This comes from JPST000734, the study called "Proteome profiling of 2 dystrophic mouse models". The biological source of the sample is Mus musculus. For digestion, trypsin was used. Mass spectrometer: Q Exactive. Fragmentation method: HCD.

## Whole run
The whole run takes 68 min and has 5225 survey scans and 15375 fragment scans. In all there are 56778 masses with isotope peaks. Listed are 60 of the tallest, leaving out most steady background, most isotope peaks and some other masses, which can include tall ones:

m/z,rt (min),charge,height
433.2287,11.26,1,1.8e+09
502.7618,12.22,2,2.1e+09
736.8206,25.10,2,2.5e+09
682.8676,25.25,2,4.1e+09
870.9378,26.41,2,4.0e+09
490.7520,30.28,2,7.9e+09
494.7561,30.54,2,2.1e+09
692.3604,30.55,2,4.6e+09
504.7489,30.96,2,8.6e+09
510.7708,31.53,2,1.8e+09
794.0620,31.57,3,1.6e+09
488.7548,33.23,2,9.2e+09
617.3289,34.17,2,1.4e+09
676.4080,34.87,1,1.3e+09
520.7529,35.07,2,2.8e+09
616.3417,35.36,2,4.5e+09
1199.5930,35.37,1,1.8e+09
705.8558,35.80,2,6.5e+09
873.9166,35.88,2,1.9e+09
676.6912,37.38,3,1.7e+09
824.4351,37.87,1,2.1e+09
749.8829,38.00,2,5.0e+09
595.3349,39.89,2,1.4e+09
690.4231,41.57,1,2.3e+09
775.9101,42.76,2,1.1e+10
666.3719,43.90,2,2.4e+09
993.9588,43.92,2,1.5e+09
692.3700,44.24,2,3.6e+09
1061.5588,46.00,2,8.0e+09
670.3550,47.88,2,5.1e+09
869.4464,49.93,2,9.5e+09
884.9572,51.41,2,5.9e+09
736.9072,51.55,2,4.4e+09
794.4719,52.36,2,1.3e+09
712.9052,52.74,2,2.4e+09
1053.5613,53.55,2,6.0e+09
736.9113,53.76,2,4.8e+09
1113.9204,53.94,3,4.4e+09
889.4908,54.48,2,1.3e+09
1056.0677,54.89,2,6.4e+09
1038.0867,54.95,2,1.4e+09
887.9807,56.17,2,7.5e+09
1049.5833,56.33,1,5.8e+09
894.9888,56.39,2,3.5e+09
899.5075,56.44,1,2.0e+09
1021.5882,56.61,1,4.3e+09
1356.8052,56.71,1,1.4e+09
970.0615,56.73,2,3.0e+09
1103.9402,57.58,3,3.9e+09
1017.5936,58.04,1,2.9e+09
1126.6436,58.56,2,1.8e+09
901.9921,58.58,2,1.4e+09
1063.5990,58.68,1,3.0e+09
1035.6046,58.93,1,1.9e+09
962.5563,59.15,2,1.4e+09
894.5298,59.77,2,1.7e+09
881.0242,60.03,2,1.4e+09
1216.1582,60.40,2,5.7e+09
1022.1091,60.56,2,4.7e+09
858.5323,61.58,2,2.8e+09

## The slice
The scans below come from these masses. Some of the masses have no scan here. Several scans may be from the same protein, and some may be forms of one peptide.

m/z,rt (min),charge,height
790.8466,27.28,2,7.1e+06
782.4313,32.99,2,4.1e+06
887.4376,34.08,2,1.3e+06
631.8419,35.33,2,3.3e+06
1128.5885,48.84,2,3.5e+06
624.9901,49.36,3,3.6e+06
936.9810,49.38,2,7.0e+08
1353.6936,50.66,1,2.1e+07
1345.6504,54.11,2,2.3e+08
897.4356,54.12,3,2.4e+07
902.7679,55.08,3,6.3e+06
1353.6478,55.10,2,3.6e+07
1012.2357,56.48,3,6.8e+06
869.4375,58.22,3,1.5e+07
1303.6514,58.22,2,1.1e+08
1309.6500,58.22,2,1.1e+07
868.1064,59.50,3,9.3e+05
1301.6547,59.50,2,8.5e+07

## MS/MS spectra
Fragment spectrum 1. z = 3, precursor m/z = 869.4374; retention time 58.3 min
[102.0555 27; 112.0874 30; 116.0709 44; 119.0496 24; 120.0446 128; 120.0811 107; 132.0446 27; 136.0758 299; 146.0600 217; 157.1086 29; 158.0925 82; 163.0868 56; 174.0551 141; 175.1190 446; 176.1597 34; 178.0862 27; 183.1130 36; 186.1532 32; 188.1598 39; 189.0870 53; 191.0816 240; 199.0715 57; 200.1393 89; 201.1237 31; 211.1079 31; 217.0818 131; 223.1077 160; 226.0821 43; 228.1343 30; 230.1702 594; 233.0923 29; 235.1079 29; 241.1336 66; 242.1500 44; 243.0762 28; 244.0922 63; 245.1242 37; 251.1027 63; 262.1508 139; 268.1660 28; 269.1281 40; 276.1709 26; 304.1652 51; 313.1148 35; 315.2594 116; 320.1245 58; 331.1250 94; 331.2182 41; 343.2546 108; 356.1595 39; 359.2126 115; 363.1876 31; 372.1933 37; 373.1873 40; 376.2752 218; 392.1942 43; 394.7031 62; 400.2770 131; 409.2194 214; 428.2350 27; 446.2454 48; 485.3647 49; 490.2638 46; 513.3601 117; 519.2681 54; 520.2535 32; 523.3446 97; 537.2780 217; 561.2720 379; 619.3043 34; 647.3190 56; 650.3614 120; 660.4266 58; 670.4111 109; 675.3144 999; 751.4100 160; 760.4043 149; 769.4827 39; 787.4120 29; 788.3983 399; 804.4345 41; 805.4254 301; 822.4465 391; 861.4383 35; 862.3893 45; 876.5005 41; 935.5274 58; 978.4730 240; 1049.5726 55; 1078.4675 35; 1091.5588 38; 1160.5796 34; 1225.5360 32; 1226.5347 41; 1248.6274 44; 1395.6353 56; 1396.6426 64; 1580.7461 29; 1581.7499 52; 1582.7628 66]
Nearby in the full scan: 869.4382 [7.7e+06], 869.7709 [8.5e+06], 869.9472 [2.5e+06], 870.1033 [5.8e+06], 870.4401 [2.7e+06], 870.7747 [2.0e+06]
Sequences that fit:
1) [TMT6plex]-ESDNIW[Trp->Kynurenin]ISYSENIATLQFSR	90%
From: Titin (Ttn, A2ASS6)
Assigned peaks:
- 675.3144: b4
- 230.1702: cleaved tag
- 175.1190: y1
- 788.3983: b5
- 822.4465: y7
- 561.2720: b3
- 805.4254: y7-NH3
- 136.0758: imm Y
- 978.4730: b6
- 537.2780: y4
- 409.2194: y3
- 751.4100: y6
- 223.1077: int(SY-CO)
- 760.4043: a5
- 262.1508: y2
- 217.0818: int(SE)
- 650.3614: y5
- 359.2126: b1
- 120.0811: imm F
- 331.1250: int(SEN)
- 200.1393: int(NI-CO)
- 158.0925: y1-NH3
- 244.0922: int(EN)
- 251.1027: int(SY)
- 935.5274: y8
- 199.0715: int(SE-H2O)
- 647.3190: a4
- 1049.5726: y9
- 519.2681: y4-H2O
- 189.0870: int(SE-CO)
- 304.1652: int(IW[Trp->Kynurenin])
- 446.2454: b2
- 490.2638: int(TLQF)
- 242.1500: int(LQ)
- 1248.6274: y11-NH3
- 392.1942: y3-NH3
- 226.0821: int(EN-H2O)
- 331.2182: a1
- 804.4345: y7-H2O
- 1091.5588: b7
- 245.1242: y2-NH3
- 183.1130: int(IS-H2O)
- 313.1148: int(SEN-H2O)
- 1160.5796: b8-H2O
- 520.2535: y4-NH3
- 201.1237: int(IS)
- 112.0874: imm R-NH3
- 228.1343: int(NI)
- 157.1086: y1-H2O
- 233.0923: int(SY-H2O)
- 235.1079: int(FS)
- 428.2350: b2-H2O
- 102.0555: imm E
- 276.1709: int(IW[Trp->Kynurenin]-CO)

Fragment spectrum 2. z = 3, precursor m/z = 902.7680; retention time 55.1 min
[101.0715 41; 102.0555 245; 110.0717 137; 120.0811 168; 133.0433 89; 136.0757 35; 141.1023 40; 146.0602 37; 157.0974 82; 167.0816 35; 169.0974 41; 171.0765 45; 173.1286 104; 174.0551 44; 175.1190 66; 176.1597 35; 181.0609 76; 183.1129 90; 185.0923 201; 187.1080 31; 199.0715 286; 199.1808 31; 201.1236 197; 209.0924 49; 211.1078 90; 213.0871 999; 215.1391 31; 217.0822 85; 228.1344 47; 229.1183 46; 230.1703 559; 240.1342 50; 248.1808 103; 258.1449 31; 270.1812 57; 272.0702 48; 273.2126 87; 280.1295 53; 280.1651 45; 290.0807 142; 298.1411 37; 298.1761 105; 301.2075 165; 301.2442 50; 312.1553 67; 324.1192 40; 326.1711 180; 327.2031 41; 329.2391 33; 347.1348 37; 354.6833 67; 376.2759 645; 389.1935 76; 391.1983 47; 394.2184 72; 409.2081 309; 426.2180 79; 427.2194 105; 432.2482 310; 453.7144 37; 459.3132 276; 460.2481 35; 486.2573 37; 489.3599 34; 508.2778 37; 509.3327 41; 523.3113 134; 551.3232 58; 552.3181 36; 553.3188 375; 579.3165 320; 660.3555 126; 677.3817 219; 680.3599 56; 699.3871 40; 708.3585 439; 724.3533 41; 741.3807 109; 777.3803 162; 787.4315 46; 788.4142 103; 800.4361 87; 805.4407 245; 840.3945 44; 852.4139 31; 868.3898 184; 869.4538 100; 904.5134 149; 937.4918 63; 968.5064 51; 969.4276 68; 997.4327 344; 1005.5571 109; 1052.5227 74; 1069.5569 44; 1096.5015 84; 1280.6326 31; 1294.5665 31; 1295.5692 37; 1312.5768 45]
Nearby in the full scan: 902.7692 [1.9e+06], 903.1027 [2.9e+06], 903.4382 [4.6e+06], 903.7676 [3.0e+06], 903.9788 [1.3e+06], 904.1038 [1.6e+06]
Sequences that fit:
1) [TMT6plex]-AMFEC[Carbamidomethyl]EVSEPDITVQW[Dioxidation]M[Oxidation]K[TMT6plex]	90%
From: Titin (Ttn, A2ASS6)
Assigned peaks:
- 376.2759: y1
- 230.1703: cleaved tag
- 708.3585: b4
- 997.4327: b6
- 579.3165: b3
- 432.2482: b2
- 459.3132: y2-CH4SO
- 805.4407: y4-CH4SO
- 102.0555: imm E
- 677.3817: y3-CH4SO
- 868.3898: b5
- 326.1711: int(PDI)
- 120.0811: imm F
- 301.2075: b1
- 904.5134: y5-CH4SO
- 523.3113: y2
- 741.3807: y3
- 1005.5571: y6-CH4SO
- 427.2194: int(PDIT)
- 133.0433: imm C(cam)
- 273.2126: a1
- 1096.5015: b7
- 1052.5227: y6-NH3
- 551.3232: a3
- 680.3599: a4
- 968.5064: y5
- 1312.5768: b9
- 1069.5569: y6
- 840.3945: a5
- 101.0715: imm Q
- 724.3533: y3-NH3
- 1295.5692: b9-H2O M+1
- 852.4139: y4-NH3
- 1294.5665: b9-H2O
- 1280.6326: y8-NH3

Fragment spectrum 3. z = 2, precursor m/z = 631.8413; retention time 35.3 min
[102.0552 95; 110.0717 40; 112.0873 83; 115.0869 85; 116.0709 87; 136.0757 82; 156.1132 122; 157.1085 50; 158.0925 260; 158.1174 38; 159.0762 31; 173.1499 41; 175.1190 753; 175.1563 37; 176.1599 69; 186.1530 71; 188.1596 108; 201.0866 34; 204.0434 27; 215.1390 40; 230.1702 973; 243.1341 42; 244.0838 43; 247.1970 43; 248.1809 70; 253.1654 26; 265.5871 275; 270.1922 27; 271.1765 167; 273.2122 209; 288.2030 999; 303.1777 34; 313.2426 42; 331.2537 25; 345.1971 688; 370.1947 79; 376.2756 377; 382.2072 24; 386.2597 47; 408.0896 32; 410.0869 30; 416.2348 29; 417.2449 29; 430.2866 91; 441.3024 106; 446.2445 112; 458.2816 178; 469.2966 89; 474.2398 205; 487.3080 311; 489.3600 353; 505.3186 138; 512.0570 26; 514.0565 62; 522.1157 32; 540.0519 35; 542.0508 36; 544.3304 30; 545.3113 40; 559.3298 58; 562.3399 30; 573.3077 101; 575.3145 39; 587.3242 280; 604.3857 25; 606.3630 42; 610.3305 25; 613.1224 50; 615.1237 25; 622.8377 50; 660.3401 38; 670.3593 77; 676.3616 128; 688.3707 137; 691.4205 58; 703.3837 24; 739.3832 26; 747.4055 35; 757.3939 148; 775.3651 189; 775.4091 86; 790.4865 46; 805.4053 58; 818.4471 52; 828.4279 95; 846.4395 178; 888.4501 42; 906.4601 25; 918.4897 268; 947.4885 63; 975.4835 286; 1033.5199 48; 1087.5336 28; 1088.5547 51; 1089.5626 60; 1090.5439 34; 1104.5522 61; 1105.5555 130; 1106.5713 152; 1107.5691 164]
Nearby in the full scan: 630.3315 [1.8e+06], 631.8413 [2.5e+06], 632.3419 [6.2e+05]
Sequences that fit:
1) [TMT6plex]-DLETSAELR	99%
From: Titin (Ttn, A2ASS6)
Assigned peaks:
- 288.2030: y2
- 230.1702: cleaved tag
- 175.1190: y1
- 345.1971: b1
- 975.4835: b7
- 587.3242: b3
- 918.4897: y8
- 158.0925: y1-NH3
- 846.4395: b6
- 458.2816: b2
- 271.1765: y2-NH3
- 757.3939: b5-H2O
- 688.3707: b4
- 676.3616: y6
- 102.0552: imm E
- 828.4279: b6-H2O
- 430.2866: a2
- 775.4091: b5
- 112.0873: imm R-NH3
- 670.3593: b4-H2O
- 947.4885: a7
- 559.3298: a3
- 805.4053: y7
- 818.4471: a6
- 157.1085: y1-H2O
- 622.8377: parent-H2O++
- 243.1341: int(LE)
- 215.1390: int(LE-CO)
- 575.3145: y5
- 747.4055: a5
- 201.0866: int(AE)
- 159.0762: int(SA)
- 417.2449: y3
- 270.1922: y2-H2O

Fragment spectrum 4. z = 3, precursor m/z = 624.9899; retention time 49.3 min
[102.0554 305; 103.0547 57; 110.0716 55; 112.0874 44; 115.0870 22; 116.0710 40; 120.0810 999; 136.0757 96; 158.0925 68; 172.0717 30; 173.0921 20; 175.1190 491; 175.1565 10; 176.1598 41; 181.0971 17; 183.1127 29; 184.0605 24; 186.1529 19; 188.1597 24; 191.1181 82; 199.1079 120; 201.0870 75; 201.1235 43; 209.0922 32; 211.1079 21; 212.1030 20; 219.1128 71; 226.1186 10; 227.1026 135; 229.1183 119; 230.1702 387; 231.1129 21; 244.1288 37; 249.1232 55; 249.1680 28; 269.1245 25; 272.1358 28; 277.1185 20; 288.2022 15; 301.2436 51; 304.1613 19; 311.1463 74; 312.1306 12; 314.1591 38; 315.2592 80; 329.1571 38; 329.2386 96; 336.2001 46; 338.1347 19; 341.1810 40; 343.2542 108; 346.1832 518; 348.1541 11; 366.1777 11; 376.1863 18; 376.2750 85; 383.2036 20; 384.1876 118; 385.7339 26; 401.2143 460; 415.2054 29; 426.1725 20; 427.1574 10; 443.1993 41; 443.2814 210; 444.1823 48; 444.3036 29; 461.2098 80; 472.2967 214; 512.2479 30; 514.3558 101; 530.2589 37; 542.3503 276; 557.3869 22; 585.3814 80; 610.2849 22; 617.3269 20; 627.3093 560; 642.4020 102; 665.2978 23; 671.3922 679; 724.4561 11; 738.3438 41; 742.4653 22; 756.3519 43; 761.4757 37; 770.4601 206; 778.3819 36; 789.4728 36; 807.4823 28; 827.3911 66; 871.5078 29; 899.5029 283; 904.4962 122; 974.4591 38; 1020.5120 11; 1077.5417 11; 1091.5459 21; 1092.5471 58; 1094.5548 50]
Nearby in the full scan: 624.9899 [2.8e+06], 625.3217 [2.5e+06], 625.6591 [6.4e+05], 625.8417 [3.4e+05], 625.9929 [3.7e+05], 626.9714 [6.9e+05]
Sequences that fit:
1) [TMT6plex]-VNVEVEFAEPEPER	99%
From: Titin (Ttn, A2ASS6)
Assigned peaks:
- 120.0810: imm F
- 671.3922: b4
- 627.3093: y5
- 175.1190: y1
- 401.2143: y3
- 230.1702: cleaved tag
- 102.0554: imm E
- 899.5029: b6
- 542.3503: b3
- 443.2814: b2
- 770.4601: b5
- 227.1026: int(EP)
- 199.1079: int(EP-CO)
- 229.1183: int(VE)
- 384.1876: y3-NH3
- 514.3558: a3
- 329.2386: b1
- 191.1181: int(FA-CO)
- 201.0870: int(AE)
- 219.1128: int(FA)
- 158.0925: y1-NH3
- 827.3911: y7
- 249.1232: int(EF-CO)
- 301.2436: a1
- 112.0874: imm R-NH3
- 756.3519: y6
- 201.1235: int(VE-CO)
- 738.3438: y6-H2O
- 974.4591: y8
- 314.1591: y5++
- 530.2589: y4
- 209.0922: int(EP-H2O)
- 512.2479: y4-H2O
- 871.5078: a6
- 610.2849: y5-NH3
- 742.4653: a5
- 211.1079: int(VE-H2O)
- 383.2036: y3-H2O
- 277.1185: int(EF)
- 173.0921: int(AE-CO)
- 304.1613: y2
- 376.1863: int(VEF)
- 348.1541: int(EFA)

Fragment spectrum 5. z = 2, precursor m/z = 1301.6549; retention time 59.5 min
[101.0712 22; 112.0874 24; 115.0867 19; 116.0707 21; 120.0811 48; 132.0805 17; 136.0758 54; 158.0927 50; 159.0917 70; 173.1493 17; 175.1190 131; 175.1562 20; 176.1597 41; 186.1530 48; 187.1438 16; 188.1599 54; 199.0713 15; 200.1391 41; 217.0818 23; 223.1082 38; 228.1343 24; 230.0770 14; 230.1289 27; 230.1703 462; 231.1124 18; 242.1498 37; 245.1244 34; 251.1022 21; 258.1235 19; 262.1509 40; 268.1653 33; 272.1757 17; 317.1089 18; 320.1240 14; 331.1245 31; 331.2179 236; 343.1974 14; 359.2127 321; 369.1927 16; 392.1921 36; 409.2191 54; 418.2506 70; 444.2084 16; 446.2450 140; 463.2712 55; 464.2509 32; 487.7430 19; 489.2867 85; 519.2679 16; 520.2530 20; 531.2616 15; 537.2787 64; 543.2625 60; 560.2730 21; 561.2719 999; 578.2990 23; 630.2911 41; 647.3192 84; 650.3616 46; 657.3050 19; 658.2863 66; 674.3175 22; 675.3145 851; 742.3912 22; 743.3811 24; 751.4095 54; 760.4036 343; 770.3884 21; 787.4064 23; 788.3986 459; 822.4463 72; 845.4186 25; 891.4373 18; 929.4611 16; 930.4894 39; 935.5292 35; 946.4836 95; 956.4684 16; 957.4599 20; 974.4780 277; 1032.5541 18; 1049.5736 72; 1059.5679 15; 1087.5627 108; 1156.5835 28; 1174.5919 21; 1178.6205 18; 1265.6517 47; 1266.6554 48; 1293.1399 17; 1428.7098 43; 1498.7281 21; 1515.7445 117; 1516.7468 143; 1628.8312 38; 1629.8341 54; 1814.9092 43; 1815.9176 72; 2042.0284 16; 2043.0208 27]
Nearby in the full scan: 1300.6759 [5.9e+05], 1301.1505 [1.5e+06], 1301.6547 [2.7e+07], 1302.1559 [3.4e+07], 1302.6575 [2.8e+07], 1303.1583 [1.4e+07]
Compared with scan 1, the neutral mass is about 4.00 Da lighter. The peaks in common include that scan's y2, y3, y4, y5, y6, y7, y8 and y9. Moved by the same mass: that scan's b6 to 974.4780, b7 to 1087.5627.
Sequences that fit:
1) [TMT6plex]-ESDNIWISYSENIATLQFSR	99%
From: Titin (Ttn, A2ASS6)
Assigned peaks:
- 561.2719: b3
- 675.3145: b4
- 230.1703: cleaved tag
- 788.3986: b5
- 760.4036: a5
- 359.2127: b1
- 974.4780: b6
- 331.2179: a1
- 1516.7468: y13 M+1
- 446.2450: b2
- 175.1190: y1
- 1515.7445: y13
- 1087.5627: b7
- 946.4836: a6
- 647.3192: a4
- 1815.9176: y15 M+1
- 822.4463: y7
- 1049.5736: y9
- 418.2506: a2
- 159.0917: imm W
- 658.2863: b4-NH3
- 537.2787: y4
- 543.2625: b3-H2O
- 1629.8341: y14 M+1
- 409.2191: y3
- 136.0758: imm Y
- 751.4095: y6
- 158.0927: y1-NH3
- 1266.6554: y11 M+1
- 120.0811: imm F
- 1265.6517: y11
- 650.3616: y5
- 1428.7098: y12
- 1814.9092: y15
- 200.1391: int(NI-CO)
- 262.1509: y2
- 223.1082: int(SY-CO)
- 1628.8312: y14
- 242.1498: int(LQ)
- 392.1921: y3-NH3
- 935.5292: y8
- 245.1244: y2-NH3
- 331.1245: int(SEN)
- 1156.5835: b8-H2O
- 2043.0208: y17 M+1
- 228.1343: int(NI)
- 112.0874: imm R-NH3
- 217.0818: int(SE)
- 101.0712: imm Q
- 1498.7281: y13-NH3
- 770.3884: b5-H2O
- 1174.5919: b8
- 251.1022: int(SY)
- 520.2530: y4-NH3
- 957.4599: b6-NH3
- 657.3050: b4-H2O
- 1032.5541: y9-NH3
- 317.1089: int(SDN)
- 1178.6205: y10
- 1293.1399: parent-NH3++
- 2042.0284: y17
- 444.2084: int(SENI)
- 956.4684: b6-H2O
- 519.2679: y4-H2O
- 1059.5679: a7
- 199.0713: int(SE-H2O)
- 343.1974: int(TLQ)
- 230.0770: int(DN)

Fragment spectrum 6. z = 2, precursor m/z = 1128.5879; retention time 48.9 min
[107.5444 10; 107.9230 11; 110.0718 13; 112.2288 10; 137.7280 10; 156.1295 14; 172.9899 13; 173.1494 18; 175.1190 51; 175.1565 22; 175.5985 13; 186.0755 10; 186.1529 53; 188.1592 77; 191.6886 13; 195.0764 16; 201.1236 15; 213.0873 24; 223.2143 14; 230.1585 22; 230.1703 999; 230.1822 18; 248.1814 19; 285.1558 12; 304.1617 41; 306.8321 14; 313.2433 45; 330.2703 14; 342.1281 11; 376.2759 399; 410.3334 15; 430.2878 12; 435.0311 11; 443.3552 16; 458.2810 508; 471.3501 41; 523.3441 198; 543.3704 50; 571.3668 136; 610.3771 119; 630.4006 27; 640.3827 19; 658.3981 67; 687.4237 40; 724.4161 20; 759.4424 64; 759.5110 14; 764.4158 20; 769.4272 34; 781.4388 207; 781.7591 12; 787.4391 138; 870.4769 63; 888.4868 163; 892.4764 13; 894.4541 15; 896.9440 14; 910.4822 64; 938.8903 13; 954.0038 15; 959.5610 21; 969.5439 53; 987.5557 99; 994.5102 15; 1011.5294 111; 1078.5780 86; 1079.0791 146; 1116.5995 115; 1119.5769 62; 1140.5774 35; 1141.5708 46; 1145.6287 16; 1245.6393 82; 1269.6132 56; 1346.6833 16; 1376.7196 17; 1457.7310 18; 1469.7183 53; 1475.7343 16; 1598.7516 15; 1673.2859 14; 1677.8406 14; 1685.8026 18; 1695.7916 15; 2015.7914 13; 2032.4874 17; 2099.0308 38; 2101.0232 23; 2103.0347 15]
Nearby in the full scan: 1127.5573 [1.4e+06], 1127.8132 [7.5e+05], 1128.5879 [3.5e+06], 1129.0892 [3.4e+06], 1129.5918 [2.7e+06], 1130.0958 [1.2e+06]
Sequences that fit:
1) [TMT6plex]-K[Succinyl]LSETVEETEGNSFK[TMT6plex]	90%
From: Titin (Ttn, A2ASS6)
Assigned peaks:
- 230.1703: cleaved tag
- 458.2810: b1
- 376.2759: y1
- 781.4388: y5
- 523.3441: y2
- 888.4868: b5
- 787.4391: b4
- 571.3668: b2
- 610.3771: y3
- 1116.5995: b7
- 1011.5294: y7
- 987.5557: b6
- 1245.6393: b8
- 658.3981: b3
- 759.4424: a4
- 910.4822: y6
- 870.4769: b5-H2O
- 1119.5769: parent-H2O++
- 1269.6132: y9
- 1469.7183: y11
- 969.5439: b6-H2O
- 543.3704: a2
- 1141.5708: y8 M+1
- 1140.5774: y8
- 769.4272: b4-H2O
- 630.4006: a3
- 959.5610: a6
- 764.4158: y5-NH3
- 724.4161: y4
- 640.3827: b3-H2O
- 1457.7310: b10-H2O
- 1685.8026: y13
- 1475.7343: b10
- 1346.6833: b9
- 201.1236: int(LS)
- 994.5102: y7-NH3
- 892.4764: y6-H2O
- 430.2878: a1

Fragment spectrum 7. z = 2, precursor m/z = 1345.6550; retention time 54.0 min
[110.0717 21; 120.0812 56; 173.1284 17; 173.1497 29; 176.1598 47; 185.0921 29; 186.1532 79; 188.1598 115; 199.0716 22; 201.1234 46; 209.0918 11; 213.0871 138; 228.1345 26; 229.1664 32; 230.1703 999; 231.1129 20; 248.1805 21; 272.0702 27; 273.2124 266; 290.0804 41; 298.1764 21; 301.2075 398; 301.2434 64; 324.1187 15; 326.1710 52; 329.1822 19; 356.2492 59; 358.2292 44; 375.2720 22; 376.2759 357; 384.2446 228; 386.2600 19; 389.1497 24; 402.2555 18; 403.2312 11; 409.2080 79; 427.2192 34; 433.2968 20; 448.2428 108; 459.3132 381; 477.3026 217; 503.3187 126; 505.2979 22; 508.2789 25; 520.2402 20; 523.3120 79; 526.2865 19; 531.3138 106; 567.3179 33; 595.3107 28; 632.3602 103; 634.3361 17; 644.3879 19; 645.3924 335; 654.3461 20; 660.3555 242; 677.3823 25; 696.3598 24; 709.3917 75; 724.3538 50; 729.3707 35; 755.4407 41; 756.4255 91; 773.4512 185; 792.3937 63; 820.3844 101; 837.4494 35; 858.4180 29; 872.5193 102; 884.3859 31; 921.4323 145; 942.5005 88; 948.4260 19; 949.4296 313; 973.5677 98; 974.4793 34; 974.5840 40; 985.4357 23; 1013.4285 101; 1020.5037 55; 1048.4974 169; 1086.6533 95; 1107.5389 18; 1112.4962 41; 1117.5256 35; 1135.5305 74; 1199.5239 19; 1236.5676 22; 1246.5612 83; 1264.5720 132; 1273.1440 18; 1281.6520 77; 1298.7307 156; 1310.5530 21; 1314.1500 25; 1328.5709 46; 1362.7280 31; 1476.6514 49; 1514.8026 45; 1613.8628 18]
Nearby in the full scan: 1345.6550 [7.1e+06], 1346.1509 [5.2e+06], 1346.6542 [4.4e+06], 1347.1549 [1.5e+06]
Compared with scan 2, this peptide measures about 15.99 Da lighter. The peaks in common include that scan's b1, y1 and y2.
Sequences that fit:
1) [TMT6plex]-AM[Oxidation]FEC[Carbamidomethyl]EVSEPDITVQWM[Oxidation]K[TMT6plex]	99%
From: Titin (Ttn, A2ASS6)
Assigned peaks:
- 230.1703: cleaved tag
- 301.2075: b1
- 459.3132: y2-CH4SO
- 376.2759: y1
- 645.3924: y3-CH4SO
- 949.4296: b6-CH4SO
- 273.2124: a1
- 660.3555: b4-CH4SO
- 384.2446: b2-CH4SO
- 773.4512: y4-CH4SO
- 1048.4974: y15++
- 1298.7307: y9-CH4SO
- 1264.5720: b9-CH4SO
- 448.2428: b2
- 531.3138: b3-CH4SO
- 872.5193: y5-CH4SO
- 1013.4285: b6
- 820.3844: b5-CH4SO
- 973.5677: y6-CH4SO
- 1086.6533: y7-CH4SO
- 523.3120: y2
- 709.3917: y3
- 1135.5305: b8-CH4SO
- 120.0812: imm F
- 326.1710: int(PDI)
- 724.3538: b4
- 1476.6514: b11-CH4SO
- 1328.5709: b9
- 1514.8026: y11-CH4SO
- 1112.4962: b7
- 837.4494: y4
- 427.2192: int(PDIT)
- 567.3179: a3
- 884.3859: b5
- 1362.7280: y9
- 595.3107: b3
- 696.3598: a4
- 389.1497: int(C[Carbamidomethyl]EV)
- 985.4357: a6
- 505.2979: y2-H2O
- 1310.5530: b9-H2O
- 654.3461: int(PDITVQ)
- 526.2865: int(PDITV)
- 329.1822: int(TVQ)
- 1199.5239: b8

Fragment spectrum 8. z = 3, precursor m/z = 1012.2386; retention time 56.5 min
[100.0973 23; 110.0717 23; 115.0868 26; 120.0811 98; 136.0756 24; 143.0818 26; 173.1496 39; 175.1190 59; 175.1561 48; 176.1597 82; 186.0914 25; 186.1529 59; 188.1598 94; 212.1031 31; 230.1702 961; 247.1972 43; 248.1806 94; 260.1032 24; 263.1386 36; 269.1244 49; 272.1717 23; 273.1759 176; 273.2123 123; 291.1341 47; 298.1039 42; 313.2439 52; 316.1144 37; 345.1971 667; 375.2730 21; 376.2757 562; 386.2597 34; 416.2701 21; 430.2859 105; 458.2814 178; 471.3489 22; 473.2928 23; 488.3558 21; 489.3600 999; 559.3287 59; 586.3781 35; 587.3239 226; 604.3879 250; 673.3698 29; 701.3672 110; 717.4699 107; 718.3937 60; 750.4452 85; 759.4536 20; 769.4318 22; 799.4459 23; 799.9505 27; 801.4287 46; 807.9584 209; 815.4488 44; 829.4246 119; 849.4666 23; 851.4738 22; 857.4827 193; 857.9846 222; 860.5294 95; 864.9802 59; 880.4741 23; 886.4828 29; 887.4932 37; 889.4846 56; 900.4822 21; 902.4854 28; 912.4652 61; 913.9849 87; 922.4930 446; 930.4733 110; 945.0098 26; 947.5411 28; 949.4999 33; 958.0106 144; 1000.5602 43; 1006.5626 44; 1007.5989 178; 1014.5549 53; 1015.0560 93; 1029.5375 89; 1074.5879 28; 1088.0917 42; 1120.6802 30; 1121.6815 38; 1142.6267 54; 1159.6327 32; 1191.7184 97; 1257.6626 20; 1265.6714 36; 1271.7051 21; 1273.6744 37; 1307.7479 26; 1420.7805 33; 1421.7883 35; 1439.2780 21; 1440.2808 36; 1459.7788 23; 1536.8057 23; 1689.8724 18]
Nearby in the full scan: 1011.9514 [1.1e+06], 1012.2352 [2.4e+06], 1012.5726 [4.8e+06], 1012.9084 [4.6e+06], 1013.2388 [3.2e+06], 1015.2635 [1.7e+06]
Sequences that fit:
1) [TMT6plex]-DIENQTVLK[TMT6plex]DNDAIFE[Methyl]IDIK[TMT6plex]	90%
From: Titin (Ttn, A2ASS6)
Assigned peaks:
- 489.3600: y2
- 230.1702: cleaved tag
- 345.1971: b1
- 376.2757: y1
- 922.4930: b12++
- 604.3879: y3
- 587.3239: b3
- 807.9584: b10++
- 458.2814: b2
- 1007.5989: y6
- 958.0106: b13++
- 829.4246: b5
- 930.4733: b6
- 701.3672: b4
- 717.4699: y4
- 430.2859: a2
- 120.0811: imm F
- 1191.7184: y8
- 860.5294: y5
- 1015.0560: b14++ M+1
- 1029.5375: b7
- 913.9849: b12-NH3++
- 750.4452: b9++
- 912.4652: b6-H2O
- 864.9802: b11++
- 559.3287: a3
- 1142.6267: b8
- 1014.5549: b14++
- 291.1341: int(FE[Methyl])
- 801.4287: a5
- 1006.5626: parent-NH3+++
- 1088.0917: b15++
- 1121.6815: y7 M+1
- 1273.6744: b18++
- 263.1386: int(FE[Methyl]-CO)
- 1421.7883: y10 M+1
- 586.3781: y3-H2O
- 949.4999: b13-NH3++
- 1420.7805: y10
- 1120.6802: y7
- 673.3698: a4
- 799.9505: b10-NH3++ M+1
- 473.2928: int(K[TMT6plex]D)
- 799.4459: b10-NH3++
- 471.3489: y2-H2O

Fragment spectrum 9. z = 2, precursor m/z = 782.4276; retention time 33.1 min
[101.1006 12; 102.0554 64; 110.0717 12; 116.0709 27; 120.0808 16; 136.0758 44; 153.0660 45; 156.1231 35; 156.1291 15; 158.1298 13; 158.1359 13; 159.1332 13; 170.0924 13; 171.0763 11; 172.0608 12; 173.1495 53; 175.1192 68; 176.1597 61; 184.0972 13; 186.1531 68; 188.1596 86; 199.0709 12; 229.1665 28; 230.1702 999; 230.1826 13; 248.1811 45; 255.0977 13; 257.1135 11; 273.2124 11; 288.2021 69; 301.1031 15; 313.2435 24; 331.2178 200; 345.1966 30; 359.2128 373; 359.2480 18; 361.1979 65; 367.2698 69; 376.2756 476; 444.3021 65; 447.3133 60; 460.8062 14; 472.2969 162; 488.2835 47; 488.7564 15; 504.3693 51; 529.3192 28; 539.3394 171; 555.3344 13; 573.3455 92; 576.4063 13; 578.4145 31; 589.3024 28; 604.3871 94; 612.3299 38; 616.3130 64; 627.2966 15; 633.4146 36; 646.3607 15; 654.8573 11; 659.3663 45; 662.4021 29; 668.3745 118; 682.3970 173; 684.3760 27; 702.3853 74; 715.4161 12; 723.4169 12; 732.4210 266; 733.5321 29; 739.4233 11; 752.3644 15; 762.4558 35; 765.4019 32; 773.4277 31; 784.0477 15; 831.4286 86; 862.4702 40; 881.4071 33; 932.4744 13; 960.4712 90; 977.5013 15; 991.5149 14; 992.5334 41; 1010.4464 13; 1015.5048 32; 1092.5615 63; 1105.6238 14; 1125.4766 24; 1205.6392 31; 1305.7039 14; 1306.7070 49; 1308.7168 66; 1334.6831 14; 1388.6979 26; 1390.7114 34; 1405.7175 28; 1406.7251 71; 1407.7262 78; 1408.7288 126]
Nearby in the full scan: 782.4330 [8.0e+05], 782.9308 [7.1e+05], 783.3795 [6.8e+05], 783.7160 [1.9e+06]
Sequences that fit:
1) [TMT6plex]-ELTEEEK[Succinyl]K[TMT6plex]	90%
From: Titin (Ttn, A2ASS6)
Assigned peaks:
- 230.1702: cleaved tag
- 376.2756: y1
- 359.2128: b1
- 331.2178: a1
- 472.2969: b2
- 604.3871: y2
- 573.3455: b3
- 960.4712: b6
- 831.4286: b5
- 702.3853: b4
- 444.3021: a2
- 102.0554: imm E
- 1092.5615: y6
- 862.4702: y4
- 1205.6392: y7
- 773.4277: parent-H2O++
- 684.3760: b4-H2O
- 359.2480: y1-NH3
- 991.5149: y5
- 932.4744: a6
- 555.3344: b3-H2O
- 715.4161: y3-H2O

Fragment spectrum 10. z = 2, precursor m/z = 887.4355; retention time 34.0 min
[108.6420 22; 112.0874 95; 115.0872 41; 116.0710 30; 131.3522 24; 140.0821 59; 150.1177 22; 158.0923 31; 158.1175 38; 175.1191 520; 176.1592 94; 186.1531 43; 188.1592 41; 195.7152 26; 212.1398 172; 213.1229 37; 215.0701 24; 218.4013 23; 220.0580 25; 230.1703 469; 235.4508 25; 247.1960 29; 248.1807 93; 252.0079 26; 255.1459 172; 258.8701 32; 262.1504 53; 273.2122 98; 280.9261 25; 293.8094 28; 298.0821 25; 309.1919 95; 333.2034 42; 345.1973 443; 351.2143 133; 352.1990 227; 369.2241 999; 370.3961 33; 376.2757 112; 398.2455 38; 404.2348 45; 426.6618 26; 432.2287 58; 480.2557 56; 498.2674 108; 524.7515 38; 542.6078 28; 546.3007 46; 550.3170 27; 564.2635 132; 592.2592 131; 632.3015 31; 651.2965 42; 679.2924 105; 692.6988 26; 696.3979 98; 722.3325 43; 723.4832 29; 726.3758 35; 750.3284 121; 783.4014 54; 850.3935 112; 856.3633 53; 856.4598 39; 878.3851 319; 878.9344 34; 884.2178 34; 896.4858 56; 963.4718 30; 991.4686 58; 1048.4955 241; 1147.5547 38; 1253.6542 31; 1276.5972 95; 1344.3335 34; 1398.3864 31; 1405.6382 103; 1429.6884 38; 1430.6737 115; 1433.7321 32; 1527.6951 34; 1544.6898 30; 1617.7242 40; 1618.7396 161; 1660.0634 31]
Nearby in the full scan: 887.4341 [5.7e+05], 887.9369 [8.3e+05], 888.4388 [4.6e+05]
Sequences that fit:
1) [TMT6plex]-DSC[Carbamidomethyl]SAQLGVQ[Deamidated]EPPR	99%
From: Titin (Ttn, A2ASS6)
Assigned peaks:
- 369.2241: y3
- 175.1191: y1
- 230.1703: cleaved tag
- 345.1973: b1
- 878.3851: b6
- 1048.4955: b8
- 352.1990: y3-NH3
- 255.1459: y2-NH3
- 351.2143: y3-H2O
- 564.2635: a3
- 592.2592: b3
- 750.3284: b5
- 850.3935: a6
- 498.2674: y4
- 679.2924: b4
- 1405.6382: b11
- 1276.5972: b10
- 112.0874: imm R-NH3
- 991.4686: b7
- 432.2287: b2
- 480.2557: y4-H2O
- 896.4858: y8
- 783.4014: y7
- 404.2348: a2
- 722.3325: a5
- 651.2965: a4
- 1147.5547: b9
- 1429.6884: y13
- 726.3758: y6
- 158.0923: y1-NH3
- 963.4718: a7

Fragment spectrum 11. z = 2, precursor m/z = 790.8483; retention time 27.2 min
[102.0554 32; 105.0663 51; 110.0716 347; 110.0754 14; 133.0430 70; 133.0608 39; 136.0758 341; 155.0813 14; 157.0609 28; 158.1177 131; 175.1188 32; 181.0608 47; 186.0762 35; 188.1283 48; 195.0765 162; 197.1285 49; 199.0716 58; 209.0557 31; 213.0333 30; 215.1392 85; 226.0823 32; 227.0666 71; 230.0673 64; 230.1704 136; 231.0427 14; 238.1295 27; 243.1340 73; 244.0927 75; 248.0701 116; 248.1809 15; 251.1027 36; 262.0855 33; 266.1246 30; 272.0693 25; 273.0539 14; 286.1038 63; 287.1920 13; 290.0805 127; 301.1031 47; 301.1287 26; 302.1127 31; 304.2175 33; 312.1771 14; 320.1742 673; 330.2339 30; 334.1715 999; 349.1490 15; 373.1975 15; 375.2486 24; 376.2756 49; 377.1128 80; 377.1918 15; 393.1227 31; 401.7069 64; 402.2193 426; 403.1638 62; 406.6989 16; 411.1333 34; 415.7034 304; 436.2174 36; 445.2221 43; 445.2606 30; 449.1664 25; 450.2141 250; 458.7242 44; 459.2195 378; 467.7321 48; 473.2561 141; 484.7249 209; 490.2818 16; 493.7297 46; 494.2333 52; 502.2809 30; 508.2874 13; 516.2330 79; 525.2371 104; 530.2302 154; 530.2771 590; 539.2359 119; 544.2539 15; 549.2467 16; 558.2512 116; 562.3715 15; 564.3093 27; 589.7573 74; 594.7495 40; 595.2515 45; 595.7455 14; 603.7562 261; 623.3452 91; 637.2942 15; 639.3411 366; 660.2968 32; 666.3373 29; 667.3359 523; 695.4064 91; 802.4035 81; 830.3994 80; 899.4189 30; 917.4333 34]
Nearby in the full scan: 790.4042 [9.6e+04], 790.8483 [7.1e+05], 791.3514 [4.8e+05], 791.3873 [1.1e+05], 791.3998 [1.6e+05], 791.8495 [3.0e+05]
Sequences that fit:
1) [TMT6plex]-GDAGHYSC[Carbamidomethyl]EIEN	99%
From: Titin (Ttn, A2ASS6)
Assigned peaks:
- 530.2771: b4
- 667.3359: b5
- 402.2193: b2
- 459.2195: b7++
- 639.3411: a5
- 110.0716: imm H
- 136.0758: imm Y
- 415.7034: b6++
- 603.7562: b9++
- 450.2141: b7-H2O++
- 530.2302: b8-H2O++
- 473.2561: b3
- 230.1704: cleaved tag
- 290.0805: int(C[Carbamidomethyl]E)
- 539.2359: b8++
- 248.0701: int(SC[Carbamidomethyl])
- 215.1392: int(EI-CO)
- 802.4035: a6
- 377.1128: int(SC[Carbamidomethyl]E)
- 830.3994: b6
- 244.0927: y2-H2O
- 243.1340: int(EI)
- 133.0430: imm C(cam)
- 403.1638: int(C[Carbamidomethyl]EI)
- 595.2515: b9-H2O++ M+1
- 594.7495: b9-H2O++
- 133.0608: y1
- 251.1027: int(YS)
- 917.4333: b7
- 411.1333: int(YSC[Carbamidomethyl])
- 262.0855: int(C[Carbamidomethyl]E-CO)
- 102.0554: imm E
- 660.2968: b10++
- 393.1227: int(YSC[Carbamidomethyl]-H2O)
- 502.2809: a4
- 445.2606: a3
- 266.1246: int(AGH)
- 899.4189: b7-H2O
- 301.1287: int(HY)
- 272.0693: int(C[Carbamidomethyl]E-H2O)
- 406.6989: b6-H2O++
- 287.1920: b1

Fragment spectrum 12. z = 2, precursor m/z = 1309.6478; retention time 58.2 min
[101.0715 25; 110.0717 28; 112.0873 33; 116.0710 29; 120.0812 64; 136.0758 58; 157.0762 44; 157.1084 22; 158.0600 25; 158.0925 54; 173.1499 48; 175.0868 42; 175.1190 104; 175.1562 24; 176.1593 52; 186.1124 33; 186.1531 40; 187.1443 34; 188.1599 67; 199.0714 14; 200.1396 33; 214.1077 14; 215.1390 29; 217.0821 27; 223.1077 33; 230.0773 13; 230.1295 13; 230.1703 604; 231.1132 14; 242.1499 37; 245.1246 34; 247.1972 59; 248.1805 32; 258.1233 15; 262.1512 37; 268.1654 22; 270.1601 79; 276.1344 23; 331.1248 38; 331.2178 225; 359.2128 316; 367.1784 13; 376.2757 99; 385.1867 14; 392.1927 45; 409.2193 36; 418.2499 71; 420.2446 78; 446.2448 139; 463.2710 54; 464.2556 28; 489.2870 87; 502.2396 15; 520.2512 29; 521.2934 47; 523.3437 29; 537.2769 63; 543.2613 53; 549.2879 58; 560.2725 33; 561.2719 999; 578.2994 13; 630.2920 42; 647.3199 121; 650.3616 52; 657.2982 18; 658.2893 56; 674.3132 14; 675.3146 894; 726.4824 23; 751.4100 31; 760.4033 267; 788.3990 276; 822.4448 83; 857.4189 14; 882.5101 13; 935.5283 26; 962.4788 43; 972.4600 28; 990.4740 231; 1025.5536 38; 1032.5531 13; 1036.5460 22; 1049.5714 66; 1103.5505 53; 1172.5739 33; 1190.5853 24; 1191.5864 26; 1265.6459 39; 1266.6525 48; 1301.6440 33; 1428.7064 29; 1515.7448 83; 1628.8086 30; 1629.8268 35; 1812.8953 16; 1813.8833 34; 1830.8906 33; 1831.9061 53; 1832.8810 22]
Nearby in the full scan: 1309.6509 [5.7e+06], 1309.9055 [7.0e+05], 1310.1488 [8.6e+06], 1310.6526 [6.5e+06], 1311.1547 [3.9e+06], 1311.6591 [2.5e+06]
Against scan 5, this peptide measures about 15.99 Da heavier. Shared peaks include scan 5's y5, y6, y7, y8, y9, y11, y12 and y13. Moved by the same mass: that scan's b6 to 990.4740, b7 to 1103.5505, b8 to 1190.5853, y15 to 1830.8906.
Sequences that fit:
1) [TMT6plex]-ESDNIW[Oxidation]ISYSENIATLQFSR	90%
From: Titin (Ttn, A2ASS6)
Assigned peaks:
- 561.2719: b3
- 675.3146: b4
- 230.1703: cleaved tag
- 359.2128: b1
- 788.3990: b5
- 760.4033: a5
- 990.4740: b6
- 331.2178: a1
- 446.2448: b2
- 647.3199: a4
- 175.1190: y1
- 1515.7448: y13
- 822.4448: y7
- 418.2499: a2
- 1049.5714: y9
- 120.0812: imm F
- 537.2769: y4
- 136.0758: imm Y
- 658.2893: b4-NH3
- 158.0925: y1-NH3
- 543.2613: b3-H2O
- 1103.5505: b7
- 1831.9061: y15 M+1
- 650.3616: y5
- 1266.6525: y11 M+1
- 392.1927: y3-NH3
- 962.4788: a6
- 1265.6459: y11
- 331.1248: int(SEN)
- 242.1499: int(LQ)
- 262.1512: y2
- 409.2193: y3
- 187.1443: int(TL-CO)
- 245.1246: y2-NH3
- 1813.8833: y15-NH3
- 1830.8906: y15
- 1172.5739: b8-H2O
- 112.0873: imm R-NH3
- 751.4100: y6
- 520.2512: y4-NH3
- 215.1390: int(TL)
- 1428.7064: y12
- 972.4600: b6-H2O
- 217.0821: int(SE)
- 935.5283: y8
- 1191.5864: b8 M+1
- 101.0715: imm Q
- 1190.5853: b8
- 276.1344: int(QF)
- 157.1084: y1-H2O
- 657.2982: b4-H2O
- 1812.8953: y15-H2O
- 199.0714: int(SE-H2O)
- 1032.5531: y9-NH3
- 230.0773: int(DN)

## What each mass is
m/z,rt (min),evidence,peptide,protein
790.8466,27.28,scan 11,[TMT6plex]-GDAGHYSC[Carbamidomethyl]EIEN,Ttn
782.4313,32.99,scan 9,[TMT6plex]-ELTEEEK[Succinyl]K[TMT6plex],Ttn
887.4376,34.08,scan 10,[TMT6plex]-DSC[Carbamidomethyl]SAQLGVQ[Deamidated]EPPR,Ttn
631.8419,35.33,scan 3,[TMT6plex]-DLETSAELR,Ttn
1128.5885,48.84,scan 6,[TMT6plex]-K[Succinyl]LSETVEETEGNSFK[TMT6plex],Ttn
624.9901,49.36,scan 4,[TMT6plex]-VNVEVEFAEPEPER,Ttn
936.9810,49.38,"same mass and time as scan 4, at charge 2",[TMT6plex]-VNVEVEFAEPEPER,Ttn
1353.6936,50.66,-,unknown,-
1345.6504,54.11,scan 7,[TMT6plex]-AM[Oxidation]FEC[Carbamidomethyl]EVSEPDITVQWM[Oxidation]K[TMT6plex],Ttn
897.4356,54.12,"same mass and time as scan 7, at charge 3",[TMT6plex]-AM[Oxidation]FEC[Carbamidomethyl]EVSEPDITVQWM[Oxidation]K[TMT6plex],Ttn
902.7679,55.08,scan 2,[TMT6plex]-AMFEC[Carbamidomethyl]EVSEPDITVQW[Dioxidation]M[Oxidation]K[TMT6plex],Ttn
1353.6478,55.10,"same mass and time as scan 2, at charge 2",[TMT6plex]-AMFEC[Carbamidomethyl]EVSEPDITVQW[Dioxidation]M[Oxidation]K[TMT6plex],Ttn
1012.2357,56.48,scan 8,[TMT6plex]-DIENQTVLK[TMT6plex]DNDAIFE[Methyl]IDIK[TMT6plex],Ttn
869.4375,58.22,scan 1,[TMT6plex]-ESDNIW[Trp->Kynurenin]ISYSENIATLQFSR,Ttn
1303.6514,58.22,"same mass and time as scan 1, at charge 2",[TMT6plex]-ESDNIW[Trp->Kynurenin]ISYSENIATLQFSR,Ttn
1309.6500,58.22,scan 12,[TMT6plex]-ESDNIW[Oxidation]ISYSENIATLQFSR,Ttn
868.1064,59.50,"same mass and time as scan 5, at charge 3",[TMT6plex]-ESDNIWISYSENIATLQFSR,Ttn
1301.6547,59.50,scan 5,[TMT6plex]-ESDNIWISYSENIATLQFSR,Ttn

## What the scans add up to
- Scans 1, 2, 3, 4, 5, 6, 7, 8, 9, 10, 11 and 12: 9 peptides of Titin (Ttn, A2ASS6). These scans cover residues 1651-1664, 2050-2057, 3081-3098, 6939-6950, 8181-8194, 8423-8442, 9142-9156, 9549-9568 and 9708-9716 of its 35213 residues.